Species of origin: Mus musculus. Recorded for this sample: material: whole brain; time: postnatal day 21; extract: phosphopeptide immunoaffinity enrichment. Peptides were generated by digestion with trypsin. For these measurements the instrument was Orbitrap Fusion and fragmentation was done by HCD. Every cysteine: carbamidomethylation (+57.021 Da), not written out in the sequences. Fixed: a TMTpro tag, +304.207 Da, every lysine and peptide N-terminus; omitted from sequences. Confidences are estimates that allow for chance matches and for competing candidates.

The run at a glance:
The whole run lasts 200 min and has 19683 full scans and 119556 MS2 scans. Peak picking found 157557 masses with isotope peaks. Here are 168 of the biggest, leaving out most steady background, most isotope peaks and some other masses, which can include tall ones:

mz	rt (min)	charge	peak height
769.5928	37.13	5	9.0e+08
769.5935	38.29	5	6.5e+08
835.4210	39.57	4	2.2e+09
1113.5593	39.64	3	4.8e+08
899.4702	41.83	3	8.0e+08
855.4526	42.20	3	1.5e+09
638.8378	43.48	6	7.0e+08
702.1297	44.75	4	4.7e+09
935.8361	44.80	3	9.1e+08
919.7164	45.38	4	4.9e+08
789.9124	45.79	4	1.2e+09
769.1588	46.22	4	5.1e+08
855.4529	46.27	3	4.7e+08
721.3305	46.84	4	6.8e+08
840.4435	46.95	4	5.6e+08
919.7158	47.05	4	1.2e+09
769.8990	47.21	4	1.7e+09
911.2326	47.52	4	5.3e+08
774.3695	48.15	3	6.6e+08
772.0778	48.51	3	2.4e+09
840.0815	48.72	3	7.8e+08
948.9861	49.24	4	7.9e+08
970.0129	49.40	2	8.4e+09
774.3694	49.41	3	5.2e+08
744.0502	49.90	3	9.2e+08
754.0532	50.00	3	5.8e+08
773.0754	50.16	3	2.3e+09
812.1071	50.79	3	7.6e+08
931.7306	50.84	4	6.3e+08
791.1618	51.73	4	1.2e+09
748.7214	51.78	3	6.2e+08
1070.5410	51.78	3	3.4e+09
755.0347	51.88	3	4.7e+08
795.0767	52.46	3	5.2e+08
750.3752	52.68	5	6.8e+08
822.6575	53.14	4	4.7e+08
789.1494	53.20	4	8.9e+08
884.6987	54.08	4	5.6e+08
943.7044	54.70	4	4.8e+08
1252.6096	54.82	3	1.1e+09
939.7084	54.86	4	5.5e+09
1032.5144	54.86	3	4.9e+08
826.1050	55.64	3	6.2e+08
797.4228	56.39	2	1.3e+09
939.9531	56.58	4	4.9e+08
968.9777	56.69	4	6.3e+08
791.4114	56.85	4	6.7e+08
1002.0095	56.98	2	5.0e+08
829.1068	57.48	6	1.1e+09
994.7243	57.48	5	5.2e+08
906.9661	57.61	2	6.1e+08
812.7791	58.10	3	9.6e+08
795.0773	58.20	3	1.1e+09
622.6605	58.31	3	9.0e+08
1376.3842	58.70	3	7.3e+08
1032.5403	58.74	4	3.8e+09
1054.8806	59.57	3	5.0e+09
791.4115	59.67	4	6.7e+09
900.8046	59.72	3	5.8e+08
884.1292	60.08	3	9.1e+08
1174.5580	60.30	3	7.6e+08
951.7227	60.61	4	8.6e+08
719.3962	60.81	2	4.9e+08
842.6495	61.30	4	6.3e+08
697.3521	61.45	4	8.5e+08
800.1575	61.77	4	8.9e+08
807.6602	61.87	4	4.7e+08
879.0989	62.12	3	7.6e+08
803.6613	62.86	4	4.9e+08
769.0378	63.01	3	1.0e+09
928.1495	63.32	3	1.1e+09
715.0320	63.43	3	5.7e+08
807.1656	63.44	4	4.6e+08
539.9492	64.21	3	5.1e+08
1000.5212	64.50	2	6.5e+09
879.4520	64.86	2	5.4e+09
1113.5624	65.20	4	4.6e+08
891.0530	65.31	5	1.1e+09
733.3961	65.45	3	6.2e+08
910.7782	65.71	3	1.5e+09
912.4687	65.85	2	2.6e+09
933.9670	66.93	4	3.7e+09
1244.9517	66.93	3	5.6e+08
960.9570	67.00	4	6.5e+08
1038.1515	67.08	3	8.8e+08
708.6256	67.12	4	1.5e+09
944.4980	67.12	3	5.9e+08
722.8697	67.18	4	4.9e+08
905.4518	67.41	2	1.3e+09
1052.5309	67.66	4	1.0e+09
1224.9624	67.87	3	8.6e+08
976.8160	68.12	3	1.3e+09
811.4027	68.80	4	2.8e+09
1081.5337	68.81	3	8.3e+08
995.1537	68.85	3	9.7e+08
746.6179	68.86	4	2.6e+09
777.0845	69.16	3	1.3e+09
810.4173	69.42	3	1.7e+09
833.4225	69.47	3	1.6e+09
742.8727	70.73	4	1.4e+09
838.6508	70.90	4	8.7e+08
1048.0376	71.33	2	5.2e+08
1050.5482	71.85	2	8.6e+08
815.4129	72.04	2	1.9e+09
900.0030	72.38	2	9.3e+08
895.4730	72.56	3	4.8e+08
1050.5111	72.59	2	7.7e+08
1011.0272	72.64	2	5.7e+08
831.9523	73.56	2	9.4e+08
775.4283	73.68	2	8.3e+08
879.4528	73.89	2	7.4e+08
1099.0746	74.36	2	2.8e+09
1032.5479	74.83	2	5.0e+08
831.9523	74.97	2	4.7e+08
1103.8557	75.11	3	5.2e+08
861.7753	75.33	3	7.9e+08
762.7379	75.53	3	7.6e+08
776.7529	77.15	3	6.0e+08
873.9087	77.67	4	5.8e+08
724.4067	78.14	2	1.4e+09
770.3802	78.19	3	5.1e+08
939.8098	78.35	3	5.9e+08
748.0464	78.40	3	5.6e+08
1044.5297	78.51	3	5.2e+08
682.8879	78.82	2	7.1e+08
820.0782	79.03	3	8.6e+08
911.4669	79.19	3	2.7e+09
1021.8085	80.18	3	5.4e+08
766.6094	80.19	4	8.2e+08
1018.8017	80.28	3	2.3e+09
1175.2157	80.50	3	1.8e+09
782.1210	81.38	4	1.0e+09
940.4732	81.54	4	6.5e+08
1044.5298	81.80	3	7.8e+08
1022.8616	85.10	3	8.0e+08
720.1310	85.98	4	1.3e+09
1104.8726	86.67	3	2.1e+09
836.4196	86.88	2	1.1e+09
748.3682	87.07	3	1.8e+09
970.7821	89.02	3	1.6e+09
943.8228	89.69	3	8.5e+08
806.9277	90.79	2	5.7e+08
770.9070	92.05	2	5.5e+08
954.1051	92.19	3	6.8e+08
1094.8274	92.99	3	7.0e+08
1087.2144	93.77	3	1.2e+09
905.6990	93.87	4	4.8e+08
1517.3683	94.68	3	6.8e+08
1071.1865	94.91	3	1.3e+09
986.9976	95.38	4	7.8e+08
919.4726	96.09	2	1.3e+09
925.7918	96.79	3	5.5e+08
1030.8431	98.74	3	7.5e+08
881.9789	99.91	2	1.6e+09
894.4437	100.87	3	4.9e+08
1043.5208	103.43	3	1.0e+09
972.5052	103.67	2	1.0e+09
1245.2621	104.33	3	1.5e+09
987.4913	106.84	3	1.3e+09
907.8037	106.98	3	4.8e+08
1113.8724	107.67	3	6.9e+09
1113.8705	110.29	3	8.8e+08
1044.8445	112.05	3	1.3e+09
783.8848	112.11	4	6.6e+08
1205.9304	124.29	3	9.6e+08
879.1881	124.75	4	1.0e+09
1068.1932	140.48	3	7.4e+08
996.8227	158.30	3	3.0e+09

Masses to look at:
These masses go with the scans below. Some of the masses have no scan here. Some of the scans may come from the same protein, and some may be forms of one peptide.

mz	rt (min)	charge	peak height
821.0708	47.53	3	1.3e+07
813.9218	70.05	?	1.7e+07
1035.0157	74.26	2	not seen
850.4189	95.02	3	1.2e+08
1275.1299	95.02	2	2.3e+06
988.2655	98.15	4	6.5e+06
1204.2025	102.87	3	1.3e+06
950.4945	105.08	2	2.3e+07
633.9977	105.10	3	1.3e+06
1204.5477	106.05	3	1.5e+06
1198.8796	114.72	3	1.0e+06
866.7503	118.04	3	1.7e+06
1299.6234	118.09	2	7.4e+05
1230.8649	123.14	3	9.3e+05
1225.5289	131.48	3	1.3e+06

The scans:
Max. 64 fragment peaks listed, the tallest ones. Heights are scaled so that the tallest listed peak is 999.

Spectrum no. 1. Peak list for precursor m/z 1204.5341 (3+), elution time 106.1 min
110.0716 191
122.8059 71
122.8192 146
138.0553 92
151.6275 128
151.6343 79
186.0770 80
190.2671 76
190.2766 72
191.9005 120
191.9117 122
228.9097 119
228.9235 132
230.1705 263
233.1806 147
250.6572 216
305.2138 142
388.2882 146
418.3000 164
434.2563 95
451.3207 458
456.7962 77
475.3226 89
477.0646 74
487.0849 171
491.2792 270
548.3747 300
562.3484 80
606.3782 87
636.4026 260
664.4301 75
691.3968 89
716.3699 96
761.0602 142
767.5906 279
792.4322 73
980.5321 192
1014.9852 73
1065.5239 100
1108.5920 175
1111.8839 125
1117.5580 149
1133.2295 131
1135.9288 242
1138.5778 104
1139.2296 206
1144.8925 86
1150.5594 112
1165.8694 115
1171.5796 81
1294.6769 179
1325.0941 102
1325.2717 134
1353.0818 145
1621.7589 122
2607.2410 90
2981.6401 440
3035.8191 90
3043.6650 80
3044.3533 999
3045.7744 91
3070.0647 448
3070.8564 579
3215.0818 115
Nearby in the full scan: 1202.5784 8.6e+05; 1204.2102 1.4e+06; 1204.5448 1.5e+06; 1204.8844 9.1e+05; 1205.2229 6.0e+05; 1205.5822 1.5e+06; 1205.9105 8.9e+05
Match: LGSETGS(+79.97)M(+15.99)SS(+79.97)ISSAEQFHWQTQDGQK isolated at M+1 (prob. 0.15) / LGSETGS(+79.97)M(+15.99)S(+79.97)SISSAEQFHWQTQDGQK isolated at M+1 (prob. 0.10) / LGSETGS(+79.97)M(+15.99)SSIS(+79.97)SAEQFHWQTQDGQK isolated at M+1 (prob. 0.10) / LGSETGS(+79.97)M(+15.99)SSISS(+79.97)AEQFHWQTQDGQK isolated at M+1 (prob. 0.10)
Localization is not certain.
Source protein: Catenin delta 2 (Ctnnd2, E9QKH8), if the peptide is right
Peak identities for the leading candidate: imm. H 110.0716, whole tag 305.2138, b1 418.3000, y1 451.3207, b2 475.3226, b3 562.3484, y3 636.4026, b4 691.3968, y9^2+ 716.3699, b5 792.4322, y6 980.5321, b8-H3PO4 1065.5239, y7 1108.5920, y8 1294.6769

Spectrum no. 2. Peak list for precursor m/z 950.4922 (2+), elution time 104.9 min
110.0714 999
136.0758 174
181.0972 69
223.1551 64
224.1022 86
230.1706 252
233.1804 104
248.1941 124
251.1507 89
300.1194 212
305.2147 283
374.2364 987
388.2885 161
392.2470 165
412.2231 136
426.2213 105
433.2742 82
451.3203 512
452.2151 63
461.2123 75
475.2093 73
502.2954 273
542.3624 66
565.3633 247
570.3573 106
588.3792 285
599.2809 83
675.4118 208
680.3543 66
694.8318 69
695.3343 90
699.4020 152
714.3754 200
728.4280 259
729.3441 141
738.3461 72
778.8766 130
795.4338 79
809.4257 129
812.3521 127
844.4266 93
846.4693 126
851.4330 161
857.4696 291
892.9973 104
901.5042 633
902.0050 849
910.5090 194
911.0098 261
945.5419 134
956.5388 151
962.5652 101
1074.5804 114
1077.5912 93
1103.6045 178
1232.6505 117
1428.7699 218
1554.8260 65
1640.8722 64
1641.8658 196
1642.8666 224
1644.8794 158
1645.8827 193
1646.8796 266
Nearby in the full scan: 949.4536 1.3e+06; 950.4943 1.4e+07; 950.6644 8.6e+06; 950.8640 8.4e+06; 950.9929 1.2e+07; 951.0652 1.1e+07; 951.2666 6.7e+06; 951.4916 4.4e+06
Match: S(+79.97)PVEFVEYNK (prob. 0.99)
Source protein: 1-phosphatidylinositol 4,5-bisphosphate phosphodiesterase beta-1 (Plcb1, Q9Z1B3)
Peak identities: imm. Y 136.0758, whole tag 305.2147, y1 451.3203, y2 565.3633, b3-H3PO4 570.3573, b4-H3PO4 699.4020, y3 728.4280, b5-H3PO4 846.4693, y4 857.4696, p-H3PO4^2+ 901.5042, p-H3PO4^2+ 13C 902.0050, b6-H3PO4 945.5419, y5 956.5388, b7-H3PO4 1074.5804, y6 1103.6045, y7 1232.6505, y9 1428.7699

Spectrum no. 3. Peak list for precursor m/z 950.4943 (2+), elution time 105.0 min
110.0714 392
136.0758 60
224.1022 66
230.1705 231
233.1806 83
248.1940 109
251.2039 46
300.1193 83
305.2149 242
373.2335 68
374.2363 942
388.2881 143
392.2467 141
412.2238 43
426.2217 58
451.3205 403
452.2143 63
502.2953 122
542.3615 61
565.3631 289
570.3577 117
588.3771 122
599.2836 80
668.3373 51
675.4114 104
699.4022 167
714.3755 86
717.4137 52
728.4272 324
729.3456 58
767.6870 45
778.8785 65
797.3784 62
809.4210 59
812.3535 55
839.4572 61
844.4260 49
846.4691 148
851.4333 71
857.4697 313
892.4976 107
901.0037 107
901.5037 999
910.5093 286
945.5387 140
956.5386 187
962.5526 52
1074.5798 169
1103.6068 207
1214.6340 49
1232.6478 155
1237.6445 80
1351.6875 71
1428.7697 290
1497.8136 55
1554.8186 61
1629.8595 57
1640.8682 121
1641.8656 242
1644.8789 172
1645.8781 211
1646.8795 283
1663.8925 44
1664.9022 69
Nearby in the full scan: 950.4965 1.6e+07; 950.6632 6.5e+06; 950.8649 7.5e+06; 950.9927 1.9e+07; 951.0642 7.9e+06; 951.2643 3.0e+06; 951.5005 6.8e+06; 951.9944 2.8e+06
Same precursor as scan 2 and at about the same time. Recurring here: that scan's y1, y2, y3, y4, y5, y6, y7 and y9.
Match: S(+79.97)PVEFVEYNK (prob. 0.99)
Source protein: 1-phosphatidylinositol 4,5-bisphosphate phosphodiesterase beta-1 (Plcb1, Q9Z1B3)
Peak identities: imm. Y 136.0758, whole tag 305.2149, y1 451.3205, y2 565.3631, b3-H3PO4 570.3577, b3 668.3373, b4-H3PO4 699.4022, y3 728.4272, b4 797.3784, y4-H2O 839.4572, b5-H3PO4 846.4691, y4 857.4697, p-H3PO4^2+ 901.5037, b6-H3PO4 945.5387, y5 956.5386, b7-H3PO4 1074.5798, y6 1103.6068, y7-H2O 1214.6340, y7 1232.6478, b8-H3PO4 1237.6445, b9-H3PO4 1351.6875, y9 1428.7697

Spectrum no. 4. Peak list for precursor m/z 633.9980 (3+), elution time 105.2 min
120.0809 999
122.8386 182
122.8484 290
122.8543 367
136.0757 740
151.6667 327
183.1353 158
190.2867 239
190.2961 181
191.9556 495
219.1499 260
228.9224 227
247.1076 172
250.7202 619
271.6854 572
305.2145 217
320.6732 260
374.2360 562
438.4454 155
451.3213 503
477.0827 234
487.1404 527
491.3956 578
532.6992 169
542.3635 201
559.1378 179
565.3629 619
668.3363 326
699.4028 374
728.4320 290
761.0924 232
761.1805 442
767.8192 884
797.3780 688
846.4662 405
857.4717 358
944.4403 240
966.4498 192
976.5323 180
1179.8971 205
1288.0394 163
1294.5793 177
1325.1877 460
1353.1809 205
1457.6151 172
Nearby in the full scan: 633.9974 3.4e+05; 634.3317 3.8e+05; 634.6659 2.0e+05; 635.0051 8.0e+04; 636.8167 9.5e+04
Same neutral mass as scan 3, in a different charge state and at about the same time. Shared peaks include that scan's b3, b4, y1, y2, y3 and y4.
Match: S(+79.97)PVEFVEYNK (prob. 0.99)
Source protein: 1-phosphatidylinositol 4,5-bisphosphate phosphodiesterase beta-1 (Plcb1, Q9Z1B3)
Peak identities: imm. F 120.0809, imm. Y 136.0757, whole tag 305.2145, y1 451.3213, y2 565.3629, b3 668.3363, b4-H3PO4 699.4028, y3 728.4320, b4 797.3780, b5-H3PO4 846.4662, y4 857.4717, b5 944.4403

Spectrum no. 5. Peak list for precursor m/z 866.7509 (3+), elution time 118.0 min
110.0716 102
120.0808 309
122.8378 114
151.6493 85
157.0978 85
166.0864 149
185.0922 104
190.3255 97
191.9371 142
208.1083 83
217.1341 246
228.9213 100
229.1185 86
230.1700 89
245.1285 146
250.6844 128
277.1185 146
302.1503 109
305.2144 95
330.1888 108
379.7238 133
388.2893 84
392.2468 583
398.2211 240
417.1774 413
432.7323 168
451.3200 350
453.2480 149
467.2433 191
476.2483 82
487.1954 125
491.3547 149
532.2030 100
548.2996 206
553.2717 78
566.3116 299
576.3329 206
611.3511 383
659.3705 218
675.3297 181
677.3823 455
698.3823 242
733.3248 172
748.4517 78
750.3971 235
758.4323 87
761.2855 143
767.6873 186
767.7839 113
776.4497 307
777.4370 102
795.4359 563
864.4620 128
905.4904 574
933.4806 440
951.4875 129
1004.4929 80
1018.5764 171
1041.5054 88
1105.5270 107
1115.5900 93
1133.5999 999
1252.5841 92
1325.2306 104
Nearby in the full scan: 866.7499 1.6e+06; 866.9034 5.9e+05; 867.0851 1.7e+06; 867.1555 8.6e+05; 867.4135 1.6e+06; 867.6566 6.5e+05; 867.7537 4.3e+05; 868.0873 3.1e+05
Match: SPSTVELDPFGDSS(+79.97)PSCK (prob. 0.98)
Source protein: Epsin-3 (Epn3, Q91W69)
Peak identities: imm. F 120.0808, internal PS-CO 157.0978, internal PS 185.0922, internal PF-CO 217.1341, internal VE 229.1185, internal PF 245.1285, internal PFG 302.1503, whole tag 305.2144, b1 392.2468, y4^2+ 398.2211, internal DPFG 417.1774, y5-H3PO4^2+ 432.7323, y1 451.3200, y6-H3PO4^2+ 476.2483, b3 576.3329, y2 611.3511, b4-H2O 659.3705, b4 677.3823, y3 698.3823, y10^2+ 733.3248, a5 748.4517, b5-H2O 758.4323, b5 776.4497, y4 795.4359, y5-H3PO4 864.4620, b6 905.4904, y6-H3PO4 951.4875, b7 1018.5764, b8-H2O 1115.5900, b8 1133.5999

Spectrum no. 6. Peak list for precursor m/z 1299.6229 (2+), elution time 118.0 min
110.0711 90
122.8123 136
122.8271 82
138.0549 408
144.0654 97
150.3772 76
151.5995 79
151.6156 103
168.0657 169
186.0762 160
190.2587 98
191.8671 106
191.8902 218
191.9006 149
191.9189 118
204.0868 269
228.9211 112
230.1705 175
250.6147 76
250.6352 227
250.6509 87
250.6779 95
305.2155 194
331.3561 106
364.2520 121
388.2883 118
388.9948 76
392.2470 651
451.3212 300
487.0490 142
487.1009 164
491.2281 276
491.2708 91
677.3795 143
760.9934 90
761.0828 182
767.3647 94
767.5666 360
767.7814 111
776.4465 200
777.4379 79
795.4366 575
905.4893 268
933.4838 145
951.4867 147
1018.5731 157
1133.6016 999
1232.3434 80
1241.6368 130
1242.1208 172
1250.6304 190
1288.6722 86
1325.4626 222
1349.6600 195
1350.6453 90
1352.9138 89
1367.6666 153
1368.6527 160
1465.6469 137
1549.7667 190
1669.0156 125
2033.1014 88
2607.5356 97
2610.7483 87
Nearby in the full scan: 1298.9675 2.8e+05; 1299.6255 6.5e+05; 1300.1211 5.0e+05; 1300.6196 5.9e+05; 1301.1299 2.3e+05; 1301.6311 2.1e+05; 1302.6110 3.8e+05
The same neutral mass as scan 5, in a different charge state and at about the same time. Shared peaks include scan 5's b1, b4, b5, b6, b7, b8, y1 and y4.
Match: SPSTVELDPFGDSS(+79.97)PSCK (prob. 0.90) / SPSTVELDPFGDS(+79.97)SPSCK (prob. 0.05)
Localization is not certain.
Source protein: Epsin-3 (Epn3, Q91W69)
Peak identities for the leading candidate: whole tag 305.2155, a1 364.2520, b1 392.2470, y1 451.3212, b4 677.3795, b5 776.4465, y4 795.4366, b6 905.4893, y6-H3PO4 951.4867, b7 1018.5731, b8 1133.6016, p-H3PO4^2+ 1250.6304, y10-H3PO4 1367.6666, y10 1465.6469, b12 1549.7667

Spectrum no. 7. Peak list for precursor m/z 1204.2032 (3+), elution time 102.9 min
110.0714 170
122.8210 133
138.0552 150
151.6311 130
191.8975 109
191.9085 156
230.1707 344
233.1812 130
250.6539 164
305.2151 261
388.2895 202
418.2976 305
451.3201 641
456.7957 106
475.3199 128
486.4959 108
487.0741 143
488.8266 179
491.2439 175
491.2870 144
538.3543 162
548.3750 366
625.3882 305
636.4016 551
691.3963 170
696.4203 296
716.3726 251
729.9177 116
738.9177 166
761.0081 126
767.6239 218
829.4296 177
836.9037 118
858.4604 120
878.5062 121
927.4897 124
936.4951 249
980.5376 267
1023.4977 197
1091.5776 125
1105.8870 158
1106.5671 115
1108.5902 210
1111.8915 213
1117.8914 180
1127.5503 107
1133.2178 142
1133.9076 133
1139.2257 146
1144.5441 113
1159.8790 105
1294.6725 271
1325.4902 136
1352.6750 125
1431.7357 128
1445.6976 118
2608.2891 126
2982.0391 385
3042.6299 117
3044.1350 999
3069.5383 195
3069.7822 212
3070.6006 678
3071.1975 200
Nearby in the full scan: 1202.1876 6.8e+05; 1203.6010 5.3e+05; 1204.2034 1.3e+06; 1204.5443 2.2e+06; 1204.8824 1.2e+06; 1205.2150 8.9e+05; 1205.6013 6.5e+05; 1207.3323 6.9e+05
Match: LGSETGSM(+15.99)S(+79.97)SISS(+79.97)AEQFHWQTQDGQK (prob. 0.20) / LGSETGSM(+15.99)SS(+79.97)ISS(+79.97)AEQFHWQTQDGQK (prob. 0.20) / LGSETGSM(+15.99)S(+79.97)SIS(+79.97)SAEQFHWQTQDGQK (prob. 0.15) / LGSETGSM(+15.99)SS(+79.97)IS(+79.97)SAEQFHWQTQDGQK (prob. 0.15)
Localization is not certain.
Source protein: Catenin delta 2 (Ctnnd2, E9QKH8), if the peptide is right
Peak identities for the leading candidate: imm. H 110.0714, whole tag 305.2151, b1 418.2976, y1 451.3201, b2 475.3199, y3 636.4016, b4 691.3963, y9^2+ 716.3726, b7 936.4951, y6 980.5376, y7-NH3 1091.5776, y7 1108.5902, y8 1294.6725, b11-H3PO4 1352.6750, y9 1431.7357

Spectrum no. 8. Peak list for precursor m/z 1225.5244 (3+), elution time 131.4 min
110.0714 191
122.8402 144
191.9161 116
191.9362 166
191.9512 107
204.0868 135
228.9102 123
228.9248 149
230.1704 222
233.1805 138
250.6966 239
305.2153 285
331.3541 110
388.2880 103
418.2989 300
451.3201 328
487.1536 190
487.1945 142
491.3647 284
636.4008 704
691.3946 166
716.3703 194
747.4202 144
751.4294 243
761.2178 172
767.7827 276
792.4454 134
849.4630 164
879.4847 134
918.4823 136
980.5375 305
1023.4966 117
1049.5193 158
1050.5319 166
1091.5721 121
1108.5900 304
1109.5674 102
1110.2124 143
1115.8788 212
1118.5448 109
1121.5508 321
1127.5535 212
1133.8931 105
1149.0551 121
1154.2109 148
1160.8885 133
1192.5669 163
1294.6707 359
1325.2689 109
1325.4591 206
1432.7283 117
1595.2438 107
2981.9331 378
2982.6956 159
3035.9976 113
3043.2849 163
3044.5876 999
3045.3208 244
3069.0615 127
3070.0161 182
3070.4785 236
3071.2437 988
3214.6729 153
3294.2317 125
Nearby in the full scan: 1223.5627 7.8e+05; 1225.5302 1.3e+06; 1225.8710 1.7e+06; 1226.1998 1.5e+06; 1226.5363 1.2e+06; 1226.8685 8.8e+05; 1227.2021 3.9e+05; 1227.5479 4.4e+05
Match: LGSETGS(+79.97)MSS(+79.97)IS(+79.97)SAEQFHWQTQDGQK (prob. 0.15) / LGSETGS(+79.97)MSS(+79.97)ISS(+79.97)AEQFHWQTQDGQK (prob. 0.15) / LGSETGS(+79.97)MSSIS(+79.97)S(+79.97)AEQFHWQTQDGQK (prob. 0.15) / LGSETGS(+79.97)MS(+79.97)S(+79.97)ISSAEQFHWQTQDGQK (prob. 0.10)
Localization is not certain.
Source protein: Catenin delta 2 (Ctnnd2, E9QKH8), if the peptide is right
Peak identities for the leading candidate: imm. H 110.0714, whole tag 305.2153, b1 418.2989, y1 451.3201, y3 636.4008, b4 691.3946, y9^2+ 716.3703, y4 751.4294, b5 792.4454, b6 849.4630, y5 879.4847, b7-H3PO4 918.4823, y6 980.5375, b8-H3PO4 1049.5193, b8-H3PO4 13C 1050.5319, y7-NH3 1091.5721, y7 1108.5900, y8 1294.6707

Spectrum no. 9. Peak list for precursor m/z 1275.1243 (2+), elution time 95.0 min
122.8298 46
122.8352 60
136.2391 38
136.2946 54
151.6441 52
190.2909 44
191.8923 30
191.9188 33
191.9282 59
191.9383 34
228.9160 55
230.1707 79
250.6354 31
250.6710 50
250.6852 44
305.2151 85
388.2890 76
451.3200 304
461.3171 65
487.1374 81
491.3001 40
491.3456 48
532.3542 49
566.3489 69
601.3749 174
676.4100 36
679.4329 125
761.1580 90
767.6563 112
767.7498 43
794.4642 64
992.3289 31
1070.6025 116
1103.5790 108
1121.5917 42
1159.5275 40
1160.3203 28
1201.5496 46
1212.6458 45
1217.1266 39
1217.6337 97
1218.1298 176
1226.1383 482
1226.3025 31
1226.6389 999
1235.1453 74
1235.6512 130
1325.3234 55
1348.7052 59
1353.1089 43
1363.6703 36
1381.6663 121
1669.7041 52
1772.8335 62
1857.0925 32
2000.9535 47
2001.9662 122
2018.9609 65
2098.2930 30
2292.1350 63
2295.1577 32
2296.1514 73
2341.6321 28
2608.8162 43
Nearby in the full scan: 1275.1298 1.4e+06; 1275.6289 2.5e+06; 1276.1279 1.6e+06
Match: RASGSGVS(+79.97)DYDYLDLDK (prob. 0.55) / RASGS(+79.97)GVSDYDYLDLDK (prob. 0.35) / RAS(+79.97)GSGVSDYDYLDLDK (prob. 0.05)
Localization is not certain.
Source protein: E3 ubiquitin-protein ligase TRIM9 (Trim9, Q8C7M3)
Peak identities for the leading candidate: whole tag 305.2151, y1 451.3200, b1 461.3171, b2 532.3542, y2 566.3489, b3-H2O 601.3749, b4 676.4100, y3 679.4329, y4 794.4642, y6 1070.6025, b9-H3PO4 1103.5790, b9 1201.5496, p-H3PO4^2+ 1226.1383, p-H3PO4^2+ 13C 1226.6389, y8 1348.7052, b11-H3PO4 1381.6663, b14-H3PO4 1772.8335, b16-H3PO4 2000.9535

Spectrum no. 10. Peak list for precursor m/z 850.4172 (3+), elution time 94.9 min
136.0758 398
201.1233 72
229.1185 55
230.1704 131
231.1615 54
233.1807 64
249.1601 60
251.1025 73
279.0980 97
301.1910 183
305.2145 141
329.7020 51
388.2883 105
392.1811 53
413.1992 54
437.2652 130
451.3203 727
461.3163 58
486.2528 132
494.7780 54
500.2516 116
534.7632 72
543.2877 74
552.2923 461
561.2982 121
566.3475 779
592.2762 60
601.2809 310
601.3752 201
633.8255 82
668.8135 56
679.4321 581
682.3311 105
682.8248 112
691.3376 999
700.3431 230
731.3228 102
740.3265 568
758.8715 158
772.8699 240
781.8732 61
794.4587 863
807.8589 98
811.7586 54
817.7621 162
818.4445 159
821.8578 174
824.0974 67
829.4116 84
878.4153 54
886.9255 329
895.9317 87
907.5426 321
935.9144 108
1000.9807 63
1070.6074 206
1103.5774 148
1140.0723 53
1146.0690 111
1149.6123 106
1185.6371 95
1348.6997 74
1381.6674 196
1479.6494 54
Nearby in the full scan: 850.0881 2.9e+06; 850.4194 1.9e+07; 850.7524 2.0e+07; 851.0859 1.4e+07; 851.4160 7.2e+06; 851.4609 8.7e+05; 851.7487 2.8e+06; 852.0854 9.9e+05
Match: RAS(+79.97)GSGVSDYDYLDLDK (prob. 0.98)
Source protein: E3 ubiquitin-protein ligase TRIM9 (Trim9, Q8C7M3)
Peak identities: imm. Y 136.0758, internal LD-CO 201.1233, internal LD 229.1185, b1^2+ 231.1615, internal DY-CO 251.1025, internal DY 279.0980, b3-H3PO4^2+ 301.1910, whole tag 305.2145, b4-H3PO4^2+ 329.7020, internal DYL 392.1811, b5-H2O^2+ 413.1992, y1 451.3203, b1 461.3163, b8-H3PO4^2+ 494.7780, b7^2+ 500.2516, b8-H2O^2+ 534.7632, b9-H3PO4^2+ 552.2923, y2 566.3475, b9-H2O^2+ 592.2762, b9^2+ 601.2809, b3-H3PO4 601.3752, b10-H3PO4^2+ 633.8255, y3 679.4321, b3-NH3 682.3311, b11-H3PO4^2+ 691.3376, b11-H2O^2+ 731.3228, b11^2+ 740.3265, b12-H3PO4^2+ 772.8699, y4 794.4587, p-H3PO4^3+ 817.7621, b12^2+ 821.8578, b13-H3PO4^2+ 829.4116, b14-H3PO4^2+ 886.9255, y5 907.5426, b14^2+ 935.9144, b16-H3PO4^2+ 1000.9807, y6 1070.6074, b9-H3PO4 1103.5774, y7 1185.6371, y8 1348.6997, b11-H3PO4 1381.6674, b11 1479.6494

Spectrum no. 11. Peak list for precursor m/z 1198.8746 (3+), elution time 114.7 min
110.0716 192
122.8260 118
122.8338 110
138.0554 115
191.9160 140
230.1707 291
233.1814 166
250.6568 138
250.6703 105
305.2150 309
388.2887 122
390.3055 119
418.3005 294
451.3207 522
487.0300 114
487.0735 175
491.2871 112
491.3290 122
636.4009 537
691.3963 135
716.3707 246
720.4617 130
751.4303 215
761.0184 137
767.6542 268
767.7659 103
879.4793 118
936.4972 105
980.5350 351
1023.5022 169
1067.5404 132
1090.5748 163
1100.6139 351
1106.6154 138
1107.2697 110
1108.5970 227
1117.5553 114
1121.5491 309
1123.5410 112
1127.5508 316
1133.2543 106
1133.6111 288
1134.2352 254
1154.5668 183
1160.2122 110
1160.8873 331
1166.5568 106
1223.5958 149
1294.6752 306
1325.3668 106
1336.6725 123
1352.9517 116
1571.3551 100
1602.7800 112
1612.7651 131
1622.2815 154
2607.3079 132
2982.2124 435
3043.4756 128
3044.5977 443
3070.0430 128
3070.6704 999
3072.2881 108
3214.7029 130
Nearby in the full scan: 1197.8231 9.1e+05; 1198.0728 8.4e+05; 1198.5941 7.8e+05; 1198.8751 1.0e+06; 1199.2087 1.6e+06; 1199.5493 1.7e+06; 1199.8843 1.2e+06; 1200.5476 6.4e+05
Match: LGSETGSMSS(+79.97)ISS(+79.97)AEQFHWQTQDGQK (prob. 0.40) / LGSETGSMSS(+79.97)IS(+79.97)SAEQFHWQTQDGQK (prob. 0.30) / LGSETGSMSSIS(+79.97)S(+79.97)AEQFHWQTQDGQK (prob. 0.25)
Localization is not certain.
Source protein: Catenin delta 2 (Ctnnd2, E9QKH8)
Peak identities for the leading candidate: imm. H 110.0716, whole tag 305.2150, a1 390.3055, b1 418.3005, y1 451.3207, y3 636.4009, b4 691.3963, y9^2+ 716.3707, y4 751.4303, y5 879.4793, b7 936.4972, y6 980.5350, b8 1067.5404, y7-H2O 1090.5748, y7 1108.5970, b9 1154.5668, b10-H3PO4 1223.5958, y8 1294.6752, b11-H3PO4 1336.6725

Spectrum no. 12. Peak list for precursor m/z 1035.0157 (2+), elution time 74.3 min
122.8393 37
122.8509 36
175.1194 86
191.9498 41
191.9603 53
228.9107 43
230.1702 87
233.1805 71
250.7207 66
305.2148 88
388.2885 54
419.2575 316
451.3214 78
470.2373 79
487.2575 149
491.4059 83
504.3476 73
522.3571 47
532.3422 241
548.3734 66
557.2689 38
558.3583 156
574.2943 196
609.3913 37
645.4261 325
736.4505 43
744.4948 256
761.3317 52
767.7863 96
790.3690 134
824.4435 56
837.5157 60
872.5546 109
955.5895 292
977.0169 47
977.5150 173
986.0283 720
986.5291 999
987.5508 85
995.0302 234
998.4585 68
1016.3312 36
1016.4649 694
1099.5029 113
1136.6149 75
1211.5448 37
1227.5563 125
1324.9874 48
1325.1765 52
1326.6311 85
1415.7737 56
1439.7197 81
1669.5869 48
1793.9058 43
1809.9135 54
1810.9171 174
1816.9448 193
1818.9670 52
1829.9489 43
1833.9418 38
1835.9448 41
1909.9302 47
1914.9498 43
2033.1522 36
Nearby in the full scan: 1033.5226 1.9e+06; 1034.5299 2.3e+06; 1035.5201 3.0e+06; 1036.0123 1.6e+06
Match: NILVQT(+79.97)PESESPQSR (prob. 0.99)
Source protein: E3 ubiquitin-protein ligase TRIM9 (Trim9, Q8C7M3)
Peak identities: y1 175.1194, whole tag 305.2148, b1 419.2575, y4-NH3 470.2373, y4 487.2575, a2 504.3476, b2 532.3422, y5-NH3 557.2689, y5 574.2943, b3 645.4261, b4 744.4948, y7 790.3690, b5 872.5546, b6-H3PO4 955.5895, p-H3PO4^2+ 986.0283, p-H3PO4^2+ 13C 986.5291, y9-H2O 998.4585, y9 1016.4649, y10-H3PO4 1099.5029, y11-H3PO4 1227.5563, y12-H3PO4 1326.6311, y13-H3PO4 1439.7197

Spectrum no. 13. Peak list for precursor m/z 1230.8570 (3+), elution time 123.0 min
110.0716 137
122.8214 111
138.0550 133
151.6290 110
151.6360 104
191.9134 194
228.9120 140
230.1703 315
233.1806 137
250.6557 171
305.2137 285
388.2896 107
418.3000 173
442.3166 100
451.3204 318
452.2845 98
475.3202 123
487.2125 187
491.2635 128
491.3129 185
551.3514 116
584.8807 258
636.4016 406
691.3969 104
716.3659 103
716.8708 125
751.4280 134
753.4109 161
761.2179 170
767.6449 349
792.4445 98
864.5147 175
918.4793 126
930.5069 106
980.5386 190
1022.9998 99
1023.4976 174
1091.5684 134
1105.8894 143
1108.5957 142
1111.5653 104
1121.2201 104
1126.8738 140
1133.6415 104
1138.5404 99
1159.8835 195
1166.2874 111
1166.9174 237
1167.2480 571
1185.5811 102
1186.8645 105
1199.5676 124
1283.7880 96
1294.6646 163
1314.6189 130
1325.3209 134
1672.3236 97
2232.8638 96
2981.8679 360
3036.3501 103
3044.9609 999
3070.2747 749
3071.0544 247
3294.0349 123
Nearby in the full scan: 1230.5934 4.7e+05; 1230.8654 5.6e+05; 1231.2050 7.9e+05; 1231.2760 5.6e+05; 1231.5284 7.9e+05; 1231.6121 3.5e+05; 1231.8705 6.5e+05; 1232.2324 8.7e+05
Match: LGSETGS(+79.97)M(+15.99)S(+79.97)S(+79.97)ISSAEQFHWQTQDGQK (prob. 0.15) / LGSETGS(+79.97)M(+15.99)S(+79.97)SIS(+79.97)SAEQFHWQTQDGQK (prob. 0.15) / LGSETGS(+79.97)M(+15.99)SS(+79.97)IS(+79.97)SAEQFHWQTQDGQK (prob. 0.10) / LGSETGS(+79.97)M(+15.99)S(+79.97)SISS(+79.97)AEQFHWQTQDGQK (prob. 0.10)
Localization is not certain.
Source protein: Catenin delta 2 (Ctnnd2, E9QKH8), if the peptide is right
Peak identities for the leading candidate: imm. H 110.0716, whole tag 305.2137, b1 418.3000, y1 451.3204, b2 475.3202, y3 636.4016, b4 691.3969, y9^2+ 716.3659, y9^2+ 13C 716.8708, y4 751.4280, b5 792.4445, b7-H3PO4 918.4793, y6 980.5386, y7-NH3 1091.5684, y7 1108.5957, y8 1294.6646

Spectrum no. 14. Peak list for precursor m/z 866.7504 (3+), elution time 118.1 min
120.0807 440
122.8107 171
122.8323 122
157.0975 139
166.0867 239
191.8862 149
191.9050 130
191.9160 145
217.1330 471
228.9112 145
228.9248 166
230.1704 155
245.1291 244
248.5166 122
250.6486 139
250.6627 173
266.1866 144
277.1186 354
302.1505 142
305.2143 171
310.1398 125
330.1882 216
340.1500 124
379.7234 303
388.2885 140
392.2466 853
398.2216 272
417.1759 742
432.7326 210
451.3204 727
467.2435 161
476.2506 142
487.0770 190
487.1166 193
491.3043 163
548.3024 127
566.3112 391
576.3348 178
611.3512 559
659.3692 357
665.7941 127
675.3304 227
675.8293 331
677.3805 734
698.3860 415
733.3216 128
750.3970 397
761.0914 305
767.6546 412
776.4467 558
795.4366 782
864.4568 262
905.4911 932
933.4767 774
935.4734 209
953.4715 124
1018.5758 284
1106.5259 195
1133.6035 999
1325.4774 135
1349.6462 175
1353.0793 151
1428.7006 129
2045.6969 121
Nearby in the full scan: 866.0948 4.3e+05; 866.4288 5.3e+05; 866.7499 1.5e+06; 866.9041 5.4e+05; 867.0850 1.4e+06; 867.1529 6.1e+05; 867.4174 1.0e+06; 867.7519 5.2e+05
The same precursor as scan 5 and at about the same time. Recurring here: that scan's b7, b8, y1, y2, y3, y4, y4^2+ and y10^2+.
Match: SPSTVELDPFGDSS(+79.97)PSCK (prob. 0.98)
Source protein: Epsin-3 (Epn3, Q91W69)
Peak identities: imm. F 120.0807, internal PF-CO 217.1330, internal PF 245.1291, internal PFG 302.1505, whole tag 305.2143, b1 392.2466, y4^2+ 398.2216, internal DPFG 417.1759, y5-H3PO4^2+ 432.7326, y1 451.3204, y6-H3PO4^2+ 476.2506, b3 576.3348, y2 611.3512, b4-H2O 659.3692, b4 677.3805, y3 698.3860, y10^2+ 733.3216, b5 776.4467, y4 795.4366, y5-H3PO4 864.4568, b6 905.4911, b7 1018.5758, b8 1133.6035

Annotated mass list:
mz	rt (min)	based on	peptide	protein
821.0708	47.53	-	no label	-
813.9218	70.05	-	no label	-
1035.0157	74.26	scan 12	NILVQT(+79.97)PESESPQSR	Trim9
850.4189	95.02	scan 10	RAS(+79.97)GSGVSDYDYLDLDK	Trim9
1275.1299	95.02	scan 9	RASGSGVS(+79.97)DYDYLDLDK (site uncertain)	Trim9
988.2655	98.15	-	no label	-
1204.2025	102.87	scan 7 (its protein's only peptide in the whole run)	LGSETGSM(+15.99)S(+79.97)SISS(+79.97)AEQFHWQTQDGQK (only a guess)	Ctnnd2, if the peptide is right (rests on one peptide)
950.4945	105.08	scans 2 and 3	S(+79.97)PVEFVEYNK	Plcb1
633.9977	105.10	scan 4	S(+79.97)PVEFVEYNK	Plcb1
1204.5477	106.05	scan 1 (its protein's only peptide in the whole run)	LGSETGS(+79.97)M(+15.99)SS(+79.97)ISSAEQFHWQTQDGQK isolated at M+1 (only a guess)	Ctnnd2, if the peptide is right (rests on one peptide)
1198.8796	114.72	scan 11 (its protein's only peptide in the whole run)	LGSETGSMSS(+79.97)ISS(+79.97)AEQFHWQTQDGQK (site uncertain)	Ctnnd2 (rests on one peptide)
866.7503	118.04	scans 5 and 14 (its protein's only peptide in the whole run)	SPSTVELDPFGDSS(+79.97)PSCK	Epn3 (rests on one peptide)
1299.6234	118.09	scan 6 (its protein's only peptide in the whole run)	SPSTVELDPFGDSS(+79.97)PSCK (site uncertain)	Epn3 (rests on one peptide)
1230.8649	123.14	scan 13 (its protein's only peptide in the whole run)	LGSETGS(+79.97)M(+15.99)S(+79.97)S(+79.97)ISSAEQFHWQTQDGQK (only a guess)	Ctnnd2, if the peptide is right (rests on one peptide)
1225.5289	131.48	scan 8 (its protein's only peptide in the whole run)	LGSETGS(+79.97)MSS(+79.97)IS(+79.97)SAEQFHWQTQDGQK (only a guess)	Ctnnd2, if the peptide is right (rests on one peptide)

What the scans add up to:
- Scans 9, 10 and 12: 2 peptides of E3 ubiquitin-protein ligase TRIM9 (Trim9, Q8C7M3). These scans cover residues 36-67 of its 817 residues.